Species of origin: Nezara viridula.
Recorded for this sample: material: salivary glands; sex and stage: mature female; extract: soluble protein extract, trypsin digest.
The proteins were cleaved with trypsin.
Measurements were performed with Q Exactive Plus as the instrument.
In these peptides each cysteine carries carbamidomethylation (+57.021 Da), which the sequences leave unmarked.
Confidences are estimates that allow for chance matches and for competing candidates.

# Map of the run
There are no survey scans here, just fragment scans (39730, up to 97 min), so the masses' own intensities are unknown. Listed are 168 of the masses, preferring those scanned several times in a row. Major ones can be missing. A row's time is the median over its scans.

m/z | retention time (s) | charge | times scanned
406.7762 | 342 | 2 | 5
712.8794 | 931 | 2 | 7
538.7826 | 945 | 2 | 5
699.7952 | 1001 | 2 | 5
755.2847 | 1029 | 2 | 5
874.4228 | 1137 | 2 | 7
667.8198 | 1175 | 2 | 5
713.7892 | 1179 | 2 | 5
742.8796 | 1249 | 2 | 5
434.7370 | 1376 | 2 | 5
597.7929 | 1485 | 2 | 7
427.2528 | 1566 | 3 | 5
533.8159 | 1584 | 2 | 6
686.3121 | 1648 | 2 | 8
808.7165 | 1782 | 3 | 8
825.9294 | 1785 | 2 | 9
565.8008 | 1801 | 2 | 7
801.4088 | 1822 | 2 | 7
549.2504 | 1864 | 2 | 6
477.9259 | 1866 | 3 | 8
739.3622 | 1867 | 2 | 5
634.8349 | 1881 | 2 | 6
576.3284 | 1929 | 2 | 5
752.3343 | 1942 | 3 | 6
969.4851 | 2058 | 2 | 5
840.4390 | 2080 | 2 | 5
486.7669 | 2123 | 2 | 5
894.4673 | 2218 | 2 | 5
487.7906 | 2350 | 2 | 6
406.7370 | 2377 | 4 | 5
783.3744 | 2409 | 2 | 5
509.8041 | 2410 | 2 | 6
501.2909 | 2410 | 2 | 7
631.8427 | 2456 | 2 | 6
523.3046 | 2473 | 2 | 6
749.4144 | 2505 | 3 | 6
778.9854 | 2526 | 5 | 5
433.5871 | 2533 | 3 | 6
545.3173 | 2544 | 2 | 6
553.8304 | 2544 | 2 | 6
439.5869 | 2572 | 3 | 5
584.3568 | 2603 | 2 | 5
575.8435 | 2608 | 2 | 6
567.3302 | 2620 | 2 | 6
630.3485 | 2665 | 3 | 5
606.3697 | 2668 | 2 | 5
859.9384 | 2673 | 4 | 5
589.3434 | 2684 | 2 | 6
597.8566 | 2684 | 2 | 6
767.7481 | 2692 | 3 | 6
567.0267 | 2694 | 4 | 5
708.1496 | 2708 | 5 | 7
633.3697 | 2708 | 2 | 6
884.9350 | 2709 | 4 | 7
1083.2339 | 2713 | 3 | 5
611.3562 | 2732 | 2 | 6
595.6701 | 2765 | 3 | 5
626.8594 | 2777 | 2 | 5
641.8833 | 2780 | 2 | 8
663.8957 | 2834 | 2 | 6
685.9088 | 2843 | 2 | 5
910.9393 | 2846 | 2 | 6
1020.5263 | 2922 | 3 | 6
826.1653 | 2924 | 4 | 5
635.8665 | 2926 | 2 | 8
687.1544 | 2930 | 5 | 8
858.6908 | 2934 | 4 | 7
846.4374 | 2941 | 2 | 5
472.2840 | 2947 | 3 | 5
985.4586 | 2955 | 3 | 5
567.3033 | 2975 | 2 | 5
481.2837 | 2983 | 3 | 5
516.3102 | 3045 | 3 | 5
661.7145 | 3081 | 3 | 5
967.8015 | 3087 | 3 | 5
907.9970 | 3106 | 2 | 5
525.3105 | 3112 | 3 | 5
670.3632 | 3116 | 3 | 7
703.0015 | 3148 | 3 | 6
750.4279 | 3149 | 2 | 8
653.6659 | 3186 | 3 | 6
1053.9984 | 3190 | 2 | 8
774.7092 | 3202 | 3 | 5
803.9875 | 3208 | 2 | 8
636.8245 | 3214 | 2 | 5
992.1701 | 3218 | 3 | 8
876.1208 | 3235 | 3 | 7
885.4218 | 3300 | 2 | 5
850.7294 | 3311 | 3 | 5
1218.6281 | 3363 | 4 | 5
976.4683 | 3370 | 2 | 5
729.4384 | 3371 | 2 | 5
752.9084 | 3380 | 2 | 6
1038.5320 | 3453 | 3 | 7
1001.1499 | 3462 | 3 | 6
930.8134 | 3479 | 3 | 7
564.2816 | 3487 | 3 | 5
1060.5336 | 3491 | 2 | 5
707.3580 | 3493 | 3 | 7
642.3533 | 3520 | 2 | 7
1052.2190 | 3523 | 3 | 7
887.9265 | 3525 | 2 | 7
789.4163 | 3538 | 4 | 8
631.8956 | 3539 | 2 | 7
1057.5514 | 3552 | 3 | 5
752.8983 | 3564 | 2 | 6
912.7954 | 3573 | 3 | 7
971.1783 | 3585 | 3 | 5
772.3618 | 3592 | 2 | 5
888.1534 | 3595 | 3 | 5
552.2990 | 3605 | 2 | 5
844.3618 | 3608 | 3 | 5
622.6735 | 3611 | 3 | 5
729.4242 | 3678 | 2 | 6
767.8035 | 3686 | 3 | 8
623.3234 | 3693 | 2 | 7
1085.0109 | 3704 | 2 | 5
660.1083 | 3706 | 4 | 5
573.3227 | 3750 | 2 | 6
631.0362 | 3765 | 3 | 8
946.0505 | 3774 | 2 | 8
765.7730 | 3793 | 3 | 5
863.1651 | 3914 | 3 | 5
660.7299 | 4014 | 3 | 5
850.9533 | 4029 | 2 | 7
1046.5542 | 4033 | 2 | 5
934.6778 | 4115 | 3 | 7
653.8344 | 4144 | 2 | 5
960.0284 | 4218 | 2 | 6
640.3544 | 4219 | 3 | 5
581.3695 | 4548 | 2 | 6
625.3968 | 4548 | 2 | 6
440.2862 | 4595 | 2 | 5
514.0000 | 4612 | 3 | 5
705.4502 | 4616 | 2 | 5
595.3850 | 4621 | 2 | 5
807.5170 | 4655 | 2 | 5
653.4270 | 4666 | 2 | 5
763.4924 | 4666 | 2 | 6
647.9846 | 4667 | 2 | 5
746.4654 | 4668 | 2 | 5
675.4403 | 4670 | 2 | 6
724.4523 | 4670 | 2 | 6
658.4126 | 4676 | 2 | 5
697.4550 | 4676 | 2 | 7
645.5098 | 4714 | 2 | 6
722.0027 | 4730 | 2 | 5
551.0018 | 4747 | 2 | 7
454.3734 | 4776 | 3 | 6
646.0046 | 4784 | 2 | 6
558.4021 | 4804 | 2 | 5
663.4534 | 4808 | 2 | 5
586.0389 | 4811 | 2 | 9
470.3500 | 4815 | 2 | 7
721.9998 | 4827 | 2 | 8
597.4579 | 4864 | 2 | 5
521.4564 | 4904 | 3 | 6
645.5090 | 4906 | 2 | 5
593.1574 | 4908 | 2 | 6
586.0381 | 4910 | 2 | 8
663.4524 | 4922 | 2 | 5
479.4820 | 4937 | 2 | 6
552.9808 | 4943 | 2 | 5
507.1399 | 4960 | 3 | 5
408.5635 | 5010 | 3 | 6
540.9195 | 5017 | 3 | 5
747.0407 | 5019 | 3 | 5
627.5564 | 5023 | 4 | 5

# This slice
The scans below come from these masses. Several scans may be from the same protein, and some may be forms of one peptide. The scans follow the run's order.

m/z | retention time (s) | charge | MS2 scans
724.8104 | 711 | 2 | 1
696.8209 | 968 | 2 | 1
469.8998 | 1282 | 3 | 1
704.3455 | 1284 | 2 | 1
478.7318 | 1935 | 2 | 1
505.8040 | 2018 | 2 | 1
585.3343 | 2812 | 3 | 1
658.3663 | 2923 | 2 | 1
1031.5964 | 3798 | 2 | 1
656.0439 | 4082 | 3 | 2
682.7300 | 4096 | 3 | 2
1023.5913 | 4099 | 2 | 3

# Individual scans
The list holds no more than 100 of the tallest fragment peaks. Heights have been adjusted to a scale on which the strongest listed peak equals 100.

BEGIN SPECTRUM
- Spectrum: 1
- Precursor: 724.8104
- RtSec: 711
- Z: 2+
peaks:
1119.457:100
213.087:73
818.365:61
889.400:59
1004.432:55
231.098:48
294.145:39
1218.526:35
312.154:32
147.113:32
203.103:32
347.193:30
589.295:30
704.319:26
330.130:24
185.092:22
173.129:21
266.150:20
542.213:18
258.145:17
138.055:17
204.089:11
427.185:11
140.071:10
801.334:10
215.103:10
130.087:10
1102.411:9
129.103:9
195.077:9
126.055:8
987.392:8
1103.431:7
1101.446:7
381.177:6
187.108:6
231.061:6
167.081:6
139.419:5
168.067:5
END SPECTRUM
Peptide: ETVDDANDNQAEK
Reliability: secure, 99%
Alternative assignments: n/a
From: RNA helicase (NEZAVI_LOCUS12989, A0A9P0HMJ1)
Fragment assignments: 129.103 -> y1-H2O; 130.087 -> y1-NH3; 147.113 -> y1; 187.108 -> internal VD-CO; 203.103 -> a2; 213.087 -> b2-H2O; 215.103 -> internal VD; 231.061 -> internal DD; 231.098 -> b2; 258.145 -> y2-H2O; 312.154 -> b3-H2O; 330.130 -> internal VDD; 347.193 -> y3; 427.185 -> b4-H2O; 542.213 -> b5-H2O; 589.295 -> y5; 704.319 -> y6; 801.334 -> y7-NH3; 818.365 -> y7; 889.400 -> y8; 987.392 -> y9-NH3; 1004.432 -> y9; 1101.446 -> y10-H2O; 1119.457 -> y10; 1218.526 -> y11

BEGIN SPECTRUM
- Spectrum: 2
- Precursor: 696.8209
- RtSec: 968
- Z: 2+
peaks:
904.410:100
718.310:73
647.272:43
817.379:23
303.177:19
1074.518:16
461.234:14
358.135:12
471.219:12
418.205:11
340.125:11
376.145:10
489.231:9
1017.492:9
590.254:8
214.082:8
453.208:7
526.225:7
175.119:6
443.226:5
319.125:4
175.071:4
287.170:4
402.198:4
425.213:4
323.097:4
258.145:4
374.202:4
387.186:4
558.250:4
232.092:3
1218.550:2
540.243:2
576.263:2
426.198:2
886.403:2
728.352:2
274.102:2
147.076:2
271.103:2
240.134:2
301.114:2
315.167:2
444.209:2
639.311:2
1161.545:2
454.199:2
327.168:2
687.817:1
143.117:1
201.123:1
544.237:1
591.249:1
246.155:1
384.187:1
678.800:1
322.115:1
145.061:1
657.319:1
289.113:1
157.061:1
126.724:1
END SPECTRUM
Peptide: SSGSGISVAGGDDGAR
Reliability: secure, 99%
Alternative assignments: n/a
From: MHD domain-containing protein (NEZAVI_LOCUS4949, A0A9P0H4S6)
Fragment assignments: 145.061 -> internal SG; 147.076 -> a2; 157.061 -> b2-H2O; 175.071 -> b2; 175.119 -> y1; 201.123 -> internal IS; 214.082 -> b3-H2O; 232.092 -> b3; 240.134 -> internal SGI-H2O; 246.155 -> y2; 258.145 -> internal SGI; 289.113 -> internal SGSG; 301.114 -> b4-H2O; 303.177 -> y3; 315.167 -> internal GSGI; 319.125 -> b4; 358.135 -> b5-H2O; 376.145 -> b5; 418.205 -> y4; 461.234 -> a6; 471.219 -> b6-H2O; 489.231 -> b6; 558.250 -> b7-H2O; 576.263 -> b7; 590.254 -> y6; 647.272 -> y7; 657.319 -> b8-H2O; 687.817 -> p-H2O²⁺; 718.310 -> y8; 728.352 -> b9-H2O; 817.379 -> y9; 886.403 -> y10-H2O; 904.410 -> y10; 1017.492 -> y11; 1074.518 -> y12; 1161.545 -> y13

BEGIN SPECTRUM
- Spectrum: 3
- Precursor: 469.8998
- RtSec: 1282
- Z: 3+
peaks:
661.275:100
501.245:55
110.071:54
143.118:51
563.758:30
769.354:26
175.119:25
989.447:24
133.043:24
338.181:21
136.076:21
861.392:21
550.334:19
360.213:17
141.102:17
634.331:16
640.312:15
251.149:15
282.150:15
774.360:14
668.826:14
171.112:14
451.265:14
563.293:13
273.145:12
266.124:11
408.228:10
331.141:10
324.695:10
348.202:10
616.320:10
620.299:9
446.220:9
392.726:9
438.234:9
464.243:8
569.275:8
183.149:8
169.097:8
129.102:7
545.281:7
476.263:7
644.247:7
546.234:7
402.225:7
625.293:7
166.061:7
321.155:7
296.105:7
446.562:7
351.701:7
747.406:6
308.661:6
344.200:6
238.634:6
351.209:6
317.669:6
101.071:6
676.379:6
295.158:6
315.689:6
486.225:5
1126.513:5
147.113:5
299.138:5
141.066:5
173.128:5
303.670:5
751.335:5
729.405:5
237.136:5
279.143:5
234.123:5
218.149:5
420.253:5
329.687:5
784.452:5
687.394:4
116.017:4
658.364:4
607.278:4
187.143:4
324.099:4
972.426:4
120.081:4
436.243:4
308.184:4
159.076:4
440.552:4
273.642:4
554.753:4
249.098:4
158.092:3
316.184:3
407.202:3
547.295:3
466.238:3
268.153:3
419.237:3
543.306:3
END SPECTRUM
Peptide: APIHQSLCYYR
Reliability: secure, 99%
Alternative assignments: n/a
From: acylaminoacyl-peptidase (NEZAVI_LOCUS8065, A0A9P0MMM0)
Fragment assignments: 101.071 -> immonium Q; 110.071 -> immonium H; 133.043 -> immonium C(cam); 136.076 -> immonium Y; 141.102 -> a2; 158.092 -> y1-NH3; 169.097 -> b2; 175.119 -> y1; 251.149 -> internal IH; 266.124 -> internal HQ; 296.105 -> internal CY-CO; 308.661 -> b6-H2O²⁺; 317.669 -> b6²⁺; 321.155 -> y2-NH3; 324.099 -> internal CY; 331.141 -> y4²⁺; 338.181 -> y2; 348.202 -> internal PIH; 419.237 -> b4; 446.220 -> y10³⁺; 466.238 -> internal IHQS; 476.263 -> internal PIHQ; 486.225 -> y7-H2O²⁺; 501.245 -> y3; 547.295 -> b5; 554.753 -> y8-H2O²⁺; 563.293 -> internal PIHQS; 563.758 -> y8²⁺; 616.320 -> b6-H2O; 620.299 -> y9²⁺; 634.331 -> b6; 644.247 -> y4-NH3; 661.275 -> y4; 668.826 -> y10²⁺; 676.379 -> internal PIHQSL; 729.405 -> b7-H2O; 774.360 -> y5; 861.392 -> y6; 972.426 -> y7-NH3; 989.447 -> y7; 1126.513 -> y8

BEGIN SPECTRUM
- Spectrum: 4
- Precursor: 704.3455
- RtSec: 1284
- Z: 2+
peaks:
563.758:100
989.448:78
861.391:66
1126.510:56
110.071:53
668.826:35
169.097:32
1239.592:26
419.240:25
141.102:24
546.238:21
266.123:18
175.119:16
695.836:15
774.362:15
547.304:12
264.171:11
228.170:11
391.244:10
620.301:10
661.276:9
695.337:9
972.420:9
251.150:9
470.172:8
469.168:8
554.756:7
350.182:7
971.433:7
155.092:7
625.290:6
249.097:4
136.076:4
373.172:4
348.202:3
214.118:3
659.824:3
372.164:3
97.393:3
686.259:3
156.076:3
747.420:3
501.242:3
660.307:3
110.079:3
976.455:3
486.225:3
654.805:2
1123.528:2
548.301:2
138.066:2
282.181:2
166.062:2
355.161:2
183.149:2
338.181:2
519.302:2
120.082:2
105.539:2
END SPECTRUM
Same neutral mass as scan 3, at another charge and at about the same time. Recurring here: scan 3's y4, y5, y6, y7, y8, y8²⁺, y9²⁺ and y10²⁺.
Peptide: APIHQSLCYYR
Reliability: secure, 99%
Alternative assignments: n/a
From: acylaminoacyl-peptidase (NEZAVI_LOCUS8065, A0A9P0MMM0)
Fragment assignments: 110.071 -> immonium H; 136.076 -> immonium Y; 141.102 -> a2; 169.097 -> b2; 175.119 -> y1; 251.150 -> internal IH; 264.171 -> b3-H2O; 266.123 -> internal HQ; 282.181 -> b3; 338.181 -> y2; 348.202 -> internal PIH; 391.244 -> a4; 419.240 -> b4; 486.225 -> y7-H2O²⁺; 501.242 -> y3; 554.756 -> y8-H2O²⁺; 563.758 -> y8²⁺; 620.301 -> y9²⁺; 659.824 -> y10-H2O²⁺; 660.307 -> y10-NH3²⁺; 661.276 -> y4; 668.826 -> y10²⁺; 695.337 -> p-H2O²⁺; 695.836 -> p-NH3²⁺; 747.420 -> b7; 774.362 -> y5; 861.391 -> y6; 971.433 -> y7-H2O; 972.420 -> y7-NH3; 989.448 -> y7; 1126.510 -> y8; 1239.592 -> y9

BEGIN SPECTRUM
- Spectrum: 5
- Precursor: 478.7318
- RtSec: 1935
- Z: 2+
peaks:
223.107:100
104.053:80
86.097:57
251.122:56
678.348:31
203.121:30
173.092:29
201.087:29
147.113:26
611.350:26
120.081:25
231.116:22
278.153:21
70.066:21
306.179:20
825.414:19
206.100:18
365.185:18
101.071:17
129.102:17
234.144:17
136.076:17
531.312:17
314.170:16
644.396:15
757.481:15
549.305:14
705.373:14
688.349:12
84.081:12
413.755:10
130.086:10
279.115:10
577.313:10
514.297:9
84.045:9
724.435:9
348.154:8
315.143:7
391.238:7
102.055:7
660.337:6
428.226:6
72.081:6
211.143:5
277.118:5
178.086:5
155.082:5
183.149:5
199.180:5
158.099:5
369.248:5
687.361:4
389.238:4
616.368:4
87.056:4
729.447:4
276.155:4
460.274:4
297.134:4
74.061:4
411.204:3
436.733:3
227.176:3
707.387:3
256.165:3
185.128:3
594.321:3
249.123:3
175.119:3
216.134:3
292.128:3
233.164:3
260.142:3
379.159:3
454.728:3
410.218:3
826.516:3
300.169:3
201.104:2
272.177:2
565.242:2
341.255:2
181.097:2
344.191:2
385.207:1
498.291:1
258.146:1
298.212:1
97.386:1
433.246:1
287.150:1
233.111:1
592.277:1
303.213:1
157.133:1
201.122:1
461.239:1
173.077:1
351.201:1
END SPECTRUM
Peptide: MFEALMSK
Reliability: secure, 99%
Alternative assignments: n/a
From: acylaminoacyl-peptidase (NEZAVI_LOCUS8065, A0A9P0MMM0)
Fragment assignments: 84.045 -> immonium E-H2O; 84.081 -> immonium K-NH3; 86.097 -> immonium L/I; 102.055 -> immonium E; 104.053 -> immonium M; 120.081 -> immonium F; 129.102 -> y1-H2O; 130.086 -> y1-NH3; 147.113 -> y1; 216.134 -> y2-H2O; 234.144 -> y2; 251.122 -> a2; 279.115 -> b2; 348.154 -> y3-NH3; 365.185 -> y3; 461.239 -> y4-NH3; 549.305 -> y5; 592.277 -> b5; 660.337 -> y6-H2O; 678.348 -> y6; 825.414 -> y7
Looks chimeric with: AELLAAIEK (2+), giving 201.087 -> b2; 276.155 -> y2; 314.170 -> b3; 389.238 -> y3; 460.274 -> y4; 498.291 -> b5; 531.312 -> y5; 644.396 -> y6; 757.481 -> y7

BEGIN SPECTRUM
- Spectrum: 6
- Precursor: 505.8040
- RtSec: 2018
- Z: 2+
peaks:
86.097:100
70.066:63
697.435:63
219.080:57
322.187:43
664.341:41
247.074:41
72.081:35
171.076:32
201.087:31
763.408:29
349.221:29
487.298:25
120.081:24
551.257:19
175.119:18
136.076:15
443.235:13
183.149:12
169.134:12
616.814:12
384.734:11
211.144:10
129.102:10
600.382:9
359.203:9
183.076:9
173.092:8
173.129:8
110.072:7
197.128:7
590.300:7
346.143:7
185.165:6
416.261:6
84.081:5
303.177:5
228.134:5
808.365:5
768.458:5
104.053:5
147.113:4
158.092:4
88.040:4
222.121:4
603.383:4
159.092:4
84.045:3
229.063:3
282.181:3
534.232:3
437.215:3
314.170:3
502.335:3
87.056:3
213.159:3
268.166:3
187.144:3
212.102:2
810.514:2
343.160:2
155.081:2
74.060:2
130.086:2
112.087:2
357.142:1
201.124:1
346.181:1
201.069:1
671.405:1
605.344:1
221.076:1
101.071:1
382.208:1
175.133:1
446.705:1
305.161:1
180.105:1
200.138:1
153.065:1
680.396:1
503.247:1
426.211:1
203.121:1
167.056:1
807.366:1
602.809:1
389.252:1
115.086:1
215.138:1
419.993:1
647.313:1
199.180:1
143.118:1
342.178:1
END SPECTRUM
Peptide: EAIPLALAGR
Reliability: secure, 99%
Alternative assignments: n/a
From: RNA helicase (NEZAVI_LOCUS12989, A0A9P0HMJ1)
Fragment assignments: 70.066 -> immonium P; 84.045 -> immonium E-H2O; 86.097 -> immonium L/I; 112.087 -> immonium R-NH3; 158.092 -> y1-NH3; 173.092 -> a2; 175.119 -> y1; 183.076 -> b2-H2O; 201.087 -> b2; 282.181 -> internal AIP; 303.177 -> y3; 314.170 -> b3; 349.221 -> y7²⁺; 416.261 -> y4; 487.298 -> y5; 600.382 -> y6; 697.435 -> y7; 810.514 -> y8

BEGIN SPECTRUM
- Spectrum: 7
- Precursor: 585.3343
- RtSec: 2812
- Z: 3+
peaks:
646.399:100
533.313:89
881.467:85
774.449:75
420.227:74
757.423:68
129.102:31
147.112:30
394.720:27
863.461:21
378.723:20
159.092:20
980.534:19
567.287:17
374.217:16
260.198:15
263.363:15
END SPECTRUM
Peptide: IPTPLNTSGVQLICLK
Reliability: probable, 90%
Alternative assignments: n/a
From: MHD domain-containing protein (NEZAVI_LOCUS4949, A0A9P0H4S6)
Fragment assignments: 129.102 -> y1-H2O; 147.112 -> y1; 260.198 -> y2; 420.227 -> y3; 533.313 -> y4; 646.399 -> y5; 757.423 -> y6-NH3; 774.449 -> y6; 863.461 -> b9-H2O; 881.467 -> b9; 980.534 -> b10

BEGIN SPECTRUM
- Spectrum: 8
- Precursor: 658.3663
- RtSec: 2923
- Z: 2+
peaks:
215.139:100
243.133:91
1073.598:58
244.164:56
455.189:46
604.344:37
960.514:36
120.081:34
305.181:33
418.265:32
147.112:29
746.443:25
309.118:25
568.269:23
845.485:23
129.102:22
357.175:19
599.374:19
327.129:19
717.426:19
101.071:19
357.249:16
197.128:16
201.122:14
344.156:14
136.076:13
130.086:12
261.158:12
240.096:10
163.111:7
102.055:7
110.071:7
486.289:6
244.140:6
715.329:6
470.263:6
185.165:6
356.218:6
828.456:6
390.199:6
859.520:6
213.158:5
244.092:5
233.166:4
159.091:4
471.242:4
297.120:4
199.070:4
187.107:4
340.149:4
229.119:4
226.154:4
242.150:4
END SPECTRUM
Peptide: LELDQLWIGTK
Reliability: secure, 99%
Alternative assignments: n/a
From: Ubiquitin-like domain-containing protein (NEZAVI_LOCUS8341, A0A9P0HBD8)
Fragment assignments: 101.071 -> immonium Q; 102.055 -> immonium E; 129.102 -> y1-H2O; 130.086 -> y1-NH3; 147.112 -> y1; 159.091 -> immonium W; 201.122 -> internal LD-CO; 215.139 -> a2; 229.119 -> internal LD; 242.150 -> internal QL; 243.133 -> b2; 244.092 -> internal DQ; 305.181 -> y3; 356.218 -> b3; 357.175 -> internal LDQ; 418.265 -> y4; 470.263 -> internal LDQL; 471.242 -> b4; 604.344 -> y5; 717.426 -> y6; 828.456 -> y7-NH3; 845.485 -> y7; 960.514 -> y8; 1073.598 -> y9

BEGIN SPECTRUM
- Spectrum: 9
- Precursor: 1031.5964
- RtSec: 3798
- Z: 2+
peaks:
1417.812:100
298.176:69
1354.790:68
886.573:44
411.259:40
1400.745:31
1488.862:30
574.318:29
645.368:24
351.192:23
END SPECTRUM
Peptide: SPIIYAPSM(+15.99)TVPVLFLLGK
Reliability: probable, 90%
Alternative assignments: n/a
From: acylaminoacyl-peptidase (NEZAVI_LOCUS8065, A0A9P0MMM0)
Fragment assignments: 298.176 -> b3; 411.259 -> b4; 574.318 -> b5; 886.573 -> y8; 1417.812 -> y13

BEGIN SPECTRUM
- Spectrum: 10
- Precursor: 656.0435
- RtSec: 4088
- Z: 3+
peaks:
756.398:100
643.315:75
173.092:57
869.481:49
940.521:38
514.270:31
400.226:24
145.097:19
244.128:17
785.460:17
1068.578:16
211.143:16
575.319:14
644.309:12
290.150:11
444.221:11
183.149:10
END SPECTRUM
Peptide: TAAFALPILQALLENPQR
Reliability: secure, 99%
Alternative assignments: n/a
From: RNA helicase (NEZAVI_LOCUS12989, A0A9P0HMJ1)
Fragment assignments: 145.097 -> a2; 173.092 -> b2; 183.149 -> internal LP-CO; 211.143 -> internal LP; 244.128 -> b3; 290.150 -> internal AAF; 400.226 -> y3; 444.221 -> b5-H2O; 514.270 -> y4; 575.319 -> b6; 643.315 -> y5; 756.398 -> y6; 785.460 -> b8; 869.481 -> y7; 940.521 -> y8; 1068.578 -> y9

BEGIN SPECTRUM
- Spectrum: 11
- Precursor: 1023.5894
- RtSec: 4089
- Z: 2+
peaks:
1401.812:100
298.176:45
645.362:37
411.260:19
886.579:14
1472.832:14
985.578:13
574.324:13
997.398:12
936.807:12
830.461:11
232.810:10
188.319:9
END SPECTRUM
Against scan 9, the neutral mass is about 16.01 Da lighter. Recurring here: that scan's b3, b4, b5 and y8. Moved by the same mass: that scan's y13 to 1401.812.
Peptide: SPIIYAPSMTVPVLFLLGK
Reliability: probable, 90%
Alternative assignments: n/a
From: acylaminoacyl-peptidase (NEZAVI_LOCUS8065, A0A9P0MMM0)
Fragment assignments: 298.176 -> b3; 411.260 -> b4; 574.324 -> b5; 645.362 -> b6; 886.579 -> y8; 1401.812 -> y13; 1472.832 -> y14

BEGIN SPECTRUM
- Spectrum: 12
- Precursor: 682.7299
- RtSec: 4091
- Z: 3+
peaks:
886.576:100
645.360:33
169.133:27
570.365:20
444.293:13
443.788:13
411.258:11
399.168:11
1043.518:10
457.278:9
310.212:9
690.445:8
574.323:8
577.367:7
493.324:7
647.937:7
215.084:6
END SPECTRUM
The same neutral mass as scan 11, at another charge and at about the same time. Recurring here: that scan's b4, b5, b6 and y8.
Peptide: SPIIYAPSMTVPVLFLLGK
Reliability: probable, 90%
Alternative assignments: n/a
From: acylaminoacyl-peptidase (NEZAVI_LOCUS8065, A0A9P0MMM0)
Fragment assignments: 310.212 -> internal PVL; 411.258 -> b4; 443.788 -> y8²⁺; 444.293 -> y8²⁺ M+1; 457.278 -> internal PVLF; 493.324 -> y9²⁺; 570.365 -> internal PVLFL; 574.323 -> b5; 577.367 -> y5; 645.360 -> b6; 690.445 -> y6; 886.576 -> y8; 1043.518 -> b10-H2O

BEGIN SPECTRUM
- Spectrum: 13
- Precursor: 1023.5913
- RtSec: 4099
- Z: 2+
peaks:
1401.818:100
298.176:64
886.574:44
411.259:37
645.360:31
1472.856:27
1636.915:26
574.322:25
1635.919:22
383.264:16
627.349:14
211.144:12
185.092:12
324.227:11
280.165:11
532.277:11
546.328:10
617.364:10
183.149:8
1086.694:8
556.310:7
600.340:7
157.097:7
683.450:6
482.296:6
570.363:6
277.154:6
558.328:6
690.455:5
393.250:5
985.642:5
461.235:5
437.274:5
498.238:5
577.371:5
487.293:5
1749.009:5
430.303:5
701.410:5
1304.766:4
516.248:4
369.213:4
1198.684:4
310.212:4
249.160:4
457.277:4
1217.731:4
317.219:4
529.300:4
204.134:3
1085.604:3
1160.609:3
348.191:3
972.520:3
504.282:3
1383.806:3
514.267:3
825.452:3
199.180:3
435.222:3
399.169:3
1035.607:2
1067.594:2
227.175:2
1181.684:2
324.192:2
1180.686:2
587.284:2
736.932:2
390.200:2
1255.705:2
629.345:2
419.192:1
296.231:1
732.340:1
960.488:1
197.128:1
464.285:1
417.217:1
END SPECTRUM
The same neutral mass as scan 12, at another charge and at about the same time. Shared peaks include that scan's b4, b5, b6, y5, y6 and y8.
Peptide: SPIIYAPSMTVPVLFLLGK
Reliability: secure, 99%
Alternative assignments: n/a
From: acylaminoacyl-peptidase (NEZAVI_LOCUS8065, A0A9P0MMM0)
Fragment assignments: 157.097 -> a2; 183.149 -> internal PI-CO; 185.092 -> b2; 197.128 -> internal VP; 199.180 -> internal II-CO; 204.134 -> y2; 211.144 -> internal PI; 227.175 -> internal II; 249.160 -> internal IY-CO; 277.154 -> internal IY; 280.165 -> b3-H2O; 298.176 -> b3; 310.212 -> internal PVL; 317.219 -> y3; 324.227 -> internal PII; 348.191 -> internal IYA; 383.264 -> a4; 393.250 -> b4-H2O; 411.259 -> b4; 419.192 -> internal YAPS; 430.303 -> y4; 487.293 -> internal PIIY; 516.248 -> internal PSMTV; 546.328 -> a5; 556.310 -> b5-H2O; 558.328 -> internal PIIYA; 570.363 -> internal PVLFL; 574.322 -> b5; 577.371 -> y5; 617.364 -> a6; 627.349 -> b6-H2O; 645.360 -> b6; 683.450 -> internal PVLFLL; 690.455 -> y6; 701.410 -> y13²⁺; 736.932 -> y14²⁺; 886.574 -> y8; 960.488 -> b9; 985.642 -> y9; 1086.694 -> y10; 1160.609 -> b11; 1217.731 -> y11; 1304.766 -> y12; 1383.806 -> y13-H2O; 1401.818 -> y13; 1472.856 -> y14; 1635.919 -> y15; 1636.915 -> y15 M+1; 1749.009 -> y16

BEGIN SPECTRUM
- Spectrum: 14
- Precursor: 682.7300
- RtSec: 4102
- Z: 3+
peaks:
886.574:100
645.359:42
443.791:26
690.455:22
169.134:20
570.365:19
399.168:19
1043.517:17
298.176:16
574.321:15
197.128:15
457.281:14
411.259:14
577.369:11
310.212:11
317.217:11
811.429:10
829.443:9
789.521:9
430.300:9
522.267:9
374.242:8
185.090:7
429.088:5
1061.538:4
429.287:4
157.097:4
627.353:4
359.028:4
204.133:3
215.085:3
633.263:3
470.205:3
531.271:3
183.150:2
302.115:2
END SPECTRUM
Same neutral mass as scan 13, at another charge and at about the same time. Shared peaks include that scan's b5, b6, y2, y3, y4, y5, y6 and y8.
Peptide: SPIIYAPSMTVPVLFLLGK
Reliability: secure, 98%
Alternative assignments: n/a
From: acylaminoacyl-peptidase (NEZAVI_LOCUS8065, A0A9P0MMM0)
Fragment assignments: 157.097 -> a2; 169.134 -> internal VP-CO; 185.090 -> b2; 197.128 -> internal VP; 204.133 -> y2; 298.176 -> b3; 310.212 -> internal PVL; 317.217 -> y3; 374.242 -> internal LFL; 411.259 -> b4; 430.300 -> y4; 443.791 -> y8²⁺; 457.281 -> internal PVLF; 570.365 -> internal PVLFL; 574.321 -> b5; 577.369 -> y5; 627.353 -> b6-H2O; 645.359 -> b6; 690.455 -> y6; 789.521 -> y7; 811.429 -> b8-H2O; 829.443 -> b8; 886.574 -> y8; 1043.517 -> b10-H2O; 1061.538 -> b10

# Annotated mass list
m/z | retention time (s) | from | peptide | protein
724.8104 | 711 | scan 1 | ETVDDANDNQAEK | RNA helicase (A0A9P0HMJ1)
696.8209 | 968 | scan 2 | SSGSGISVAGGDDGAR | MHD domain-containing protein (A0A9P0H4S6)
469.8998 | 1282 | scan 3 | APIHQSLCYYR | acylaminoacyl-peptidase (A0A9P0MMM0)
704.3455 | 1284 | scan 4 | APIHQSLCYYR | acylaminoacyl-peptidase (A0A9P0MMM0)
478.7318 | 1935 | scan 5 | MFEALMSK | acylaminoacyl-peptidase (A0A9P0MMM0)
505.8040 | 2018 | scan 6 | EAIPLALAGR | RNA helicase (A0A9P0HMJ1)
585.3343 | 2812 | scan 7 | IPTPLNTSGVQLICLK | MHD domain-containing protein (A0A9P0H4S6)
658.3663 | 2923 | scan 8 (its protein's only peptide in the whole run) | LELDQLWIGTK | Ubiquitin-like domain-containing protein (A0A9P0HBD8) (rests on one peptide)
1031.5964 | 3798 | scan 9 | SPIIYAPSM(+15.99)TVPVLFLLGK | acylaminoacyl-peptidase (A0A9P0MMM0)
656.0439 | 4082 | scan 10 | TAAFALPILQALLENPQR | RNA helicase (A0A9P0HMJ1)
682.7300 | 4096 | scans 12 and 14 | SPIIYAPSMTVPVLFLLGK | acylaminoacyl-peptidase (A0A9P0MMM0)
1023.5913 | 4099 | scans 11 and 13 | SPIIYAPSMTVPVLFLLGK | acylaminoacyl-peptidase (A0A9P0MMM0)

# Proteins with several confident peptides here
- Scans 1, 6 and 10: 3 peptides of RNA helicase (NEZAVI_LOCUS12989, A0A9P0HMJ1). These scans cover residues 53-65, 95-104 and 117-134 of its 507 residues.
- Scans 2 and 7: 2 peptides of MHD domain-containing protein (NEZAVI_LOCUS4949, A0A9P0H4S6). These scans cover residues 226-241 and 330-345 of its 441 residues.
- Scans 3, 4, 5, 9, 11, 12, 13 and 14: 3 peptides of acylaminoacyl-peptidase (NEZAVI_LOCUS8065, A0A9P0MMM0). These scans cover residues 630-656 and 661-671 of its 717 residues.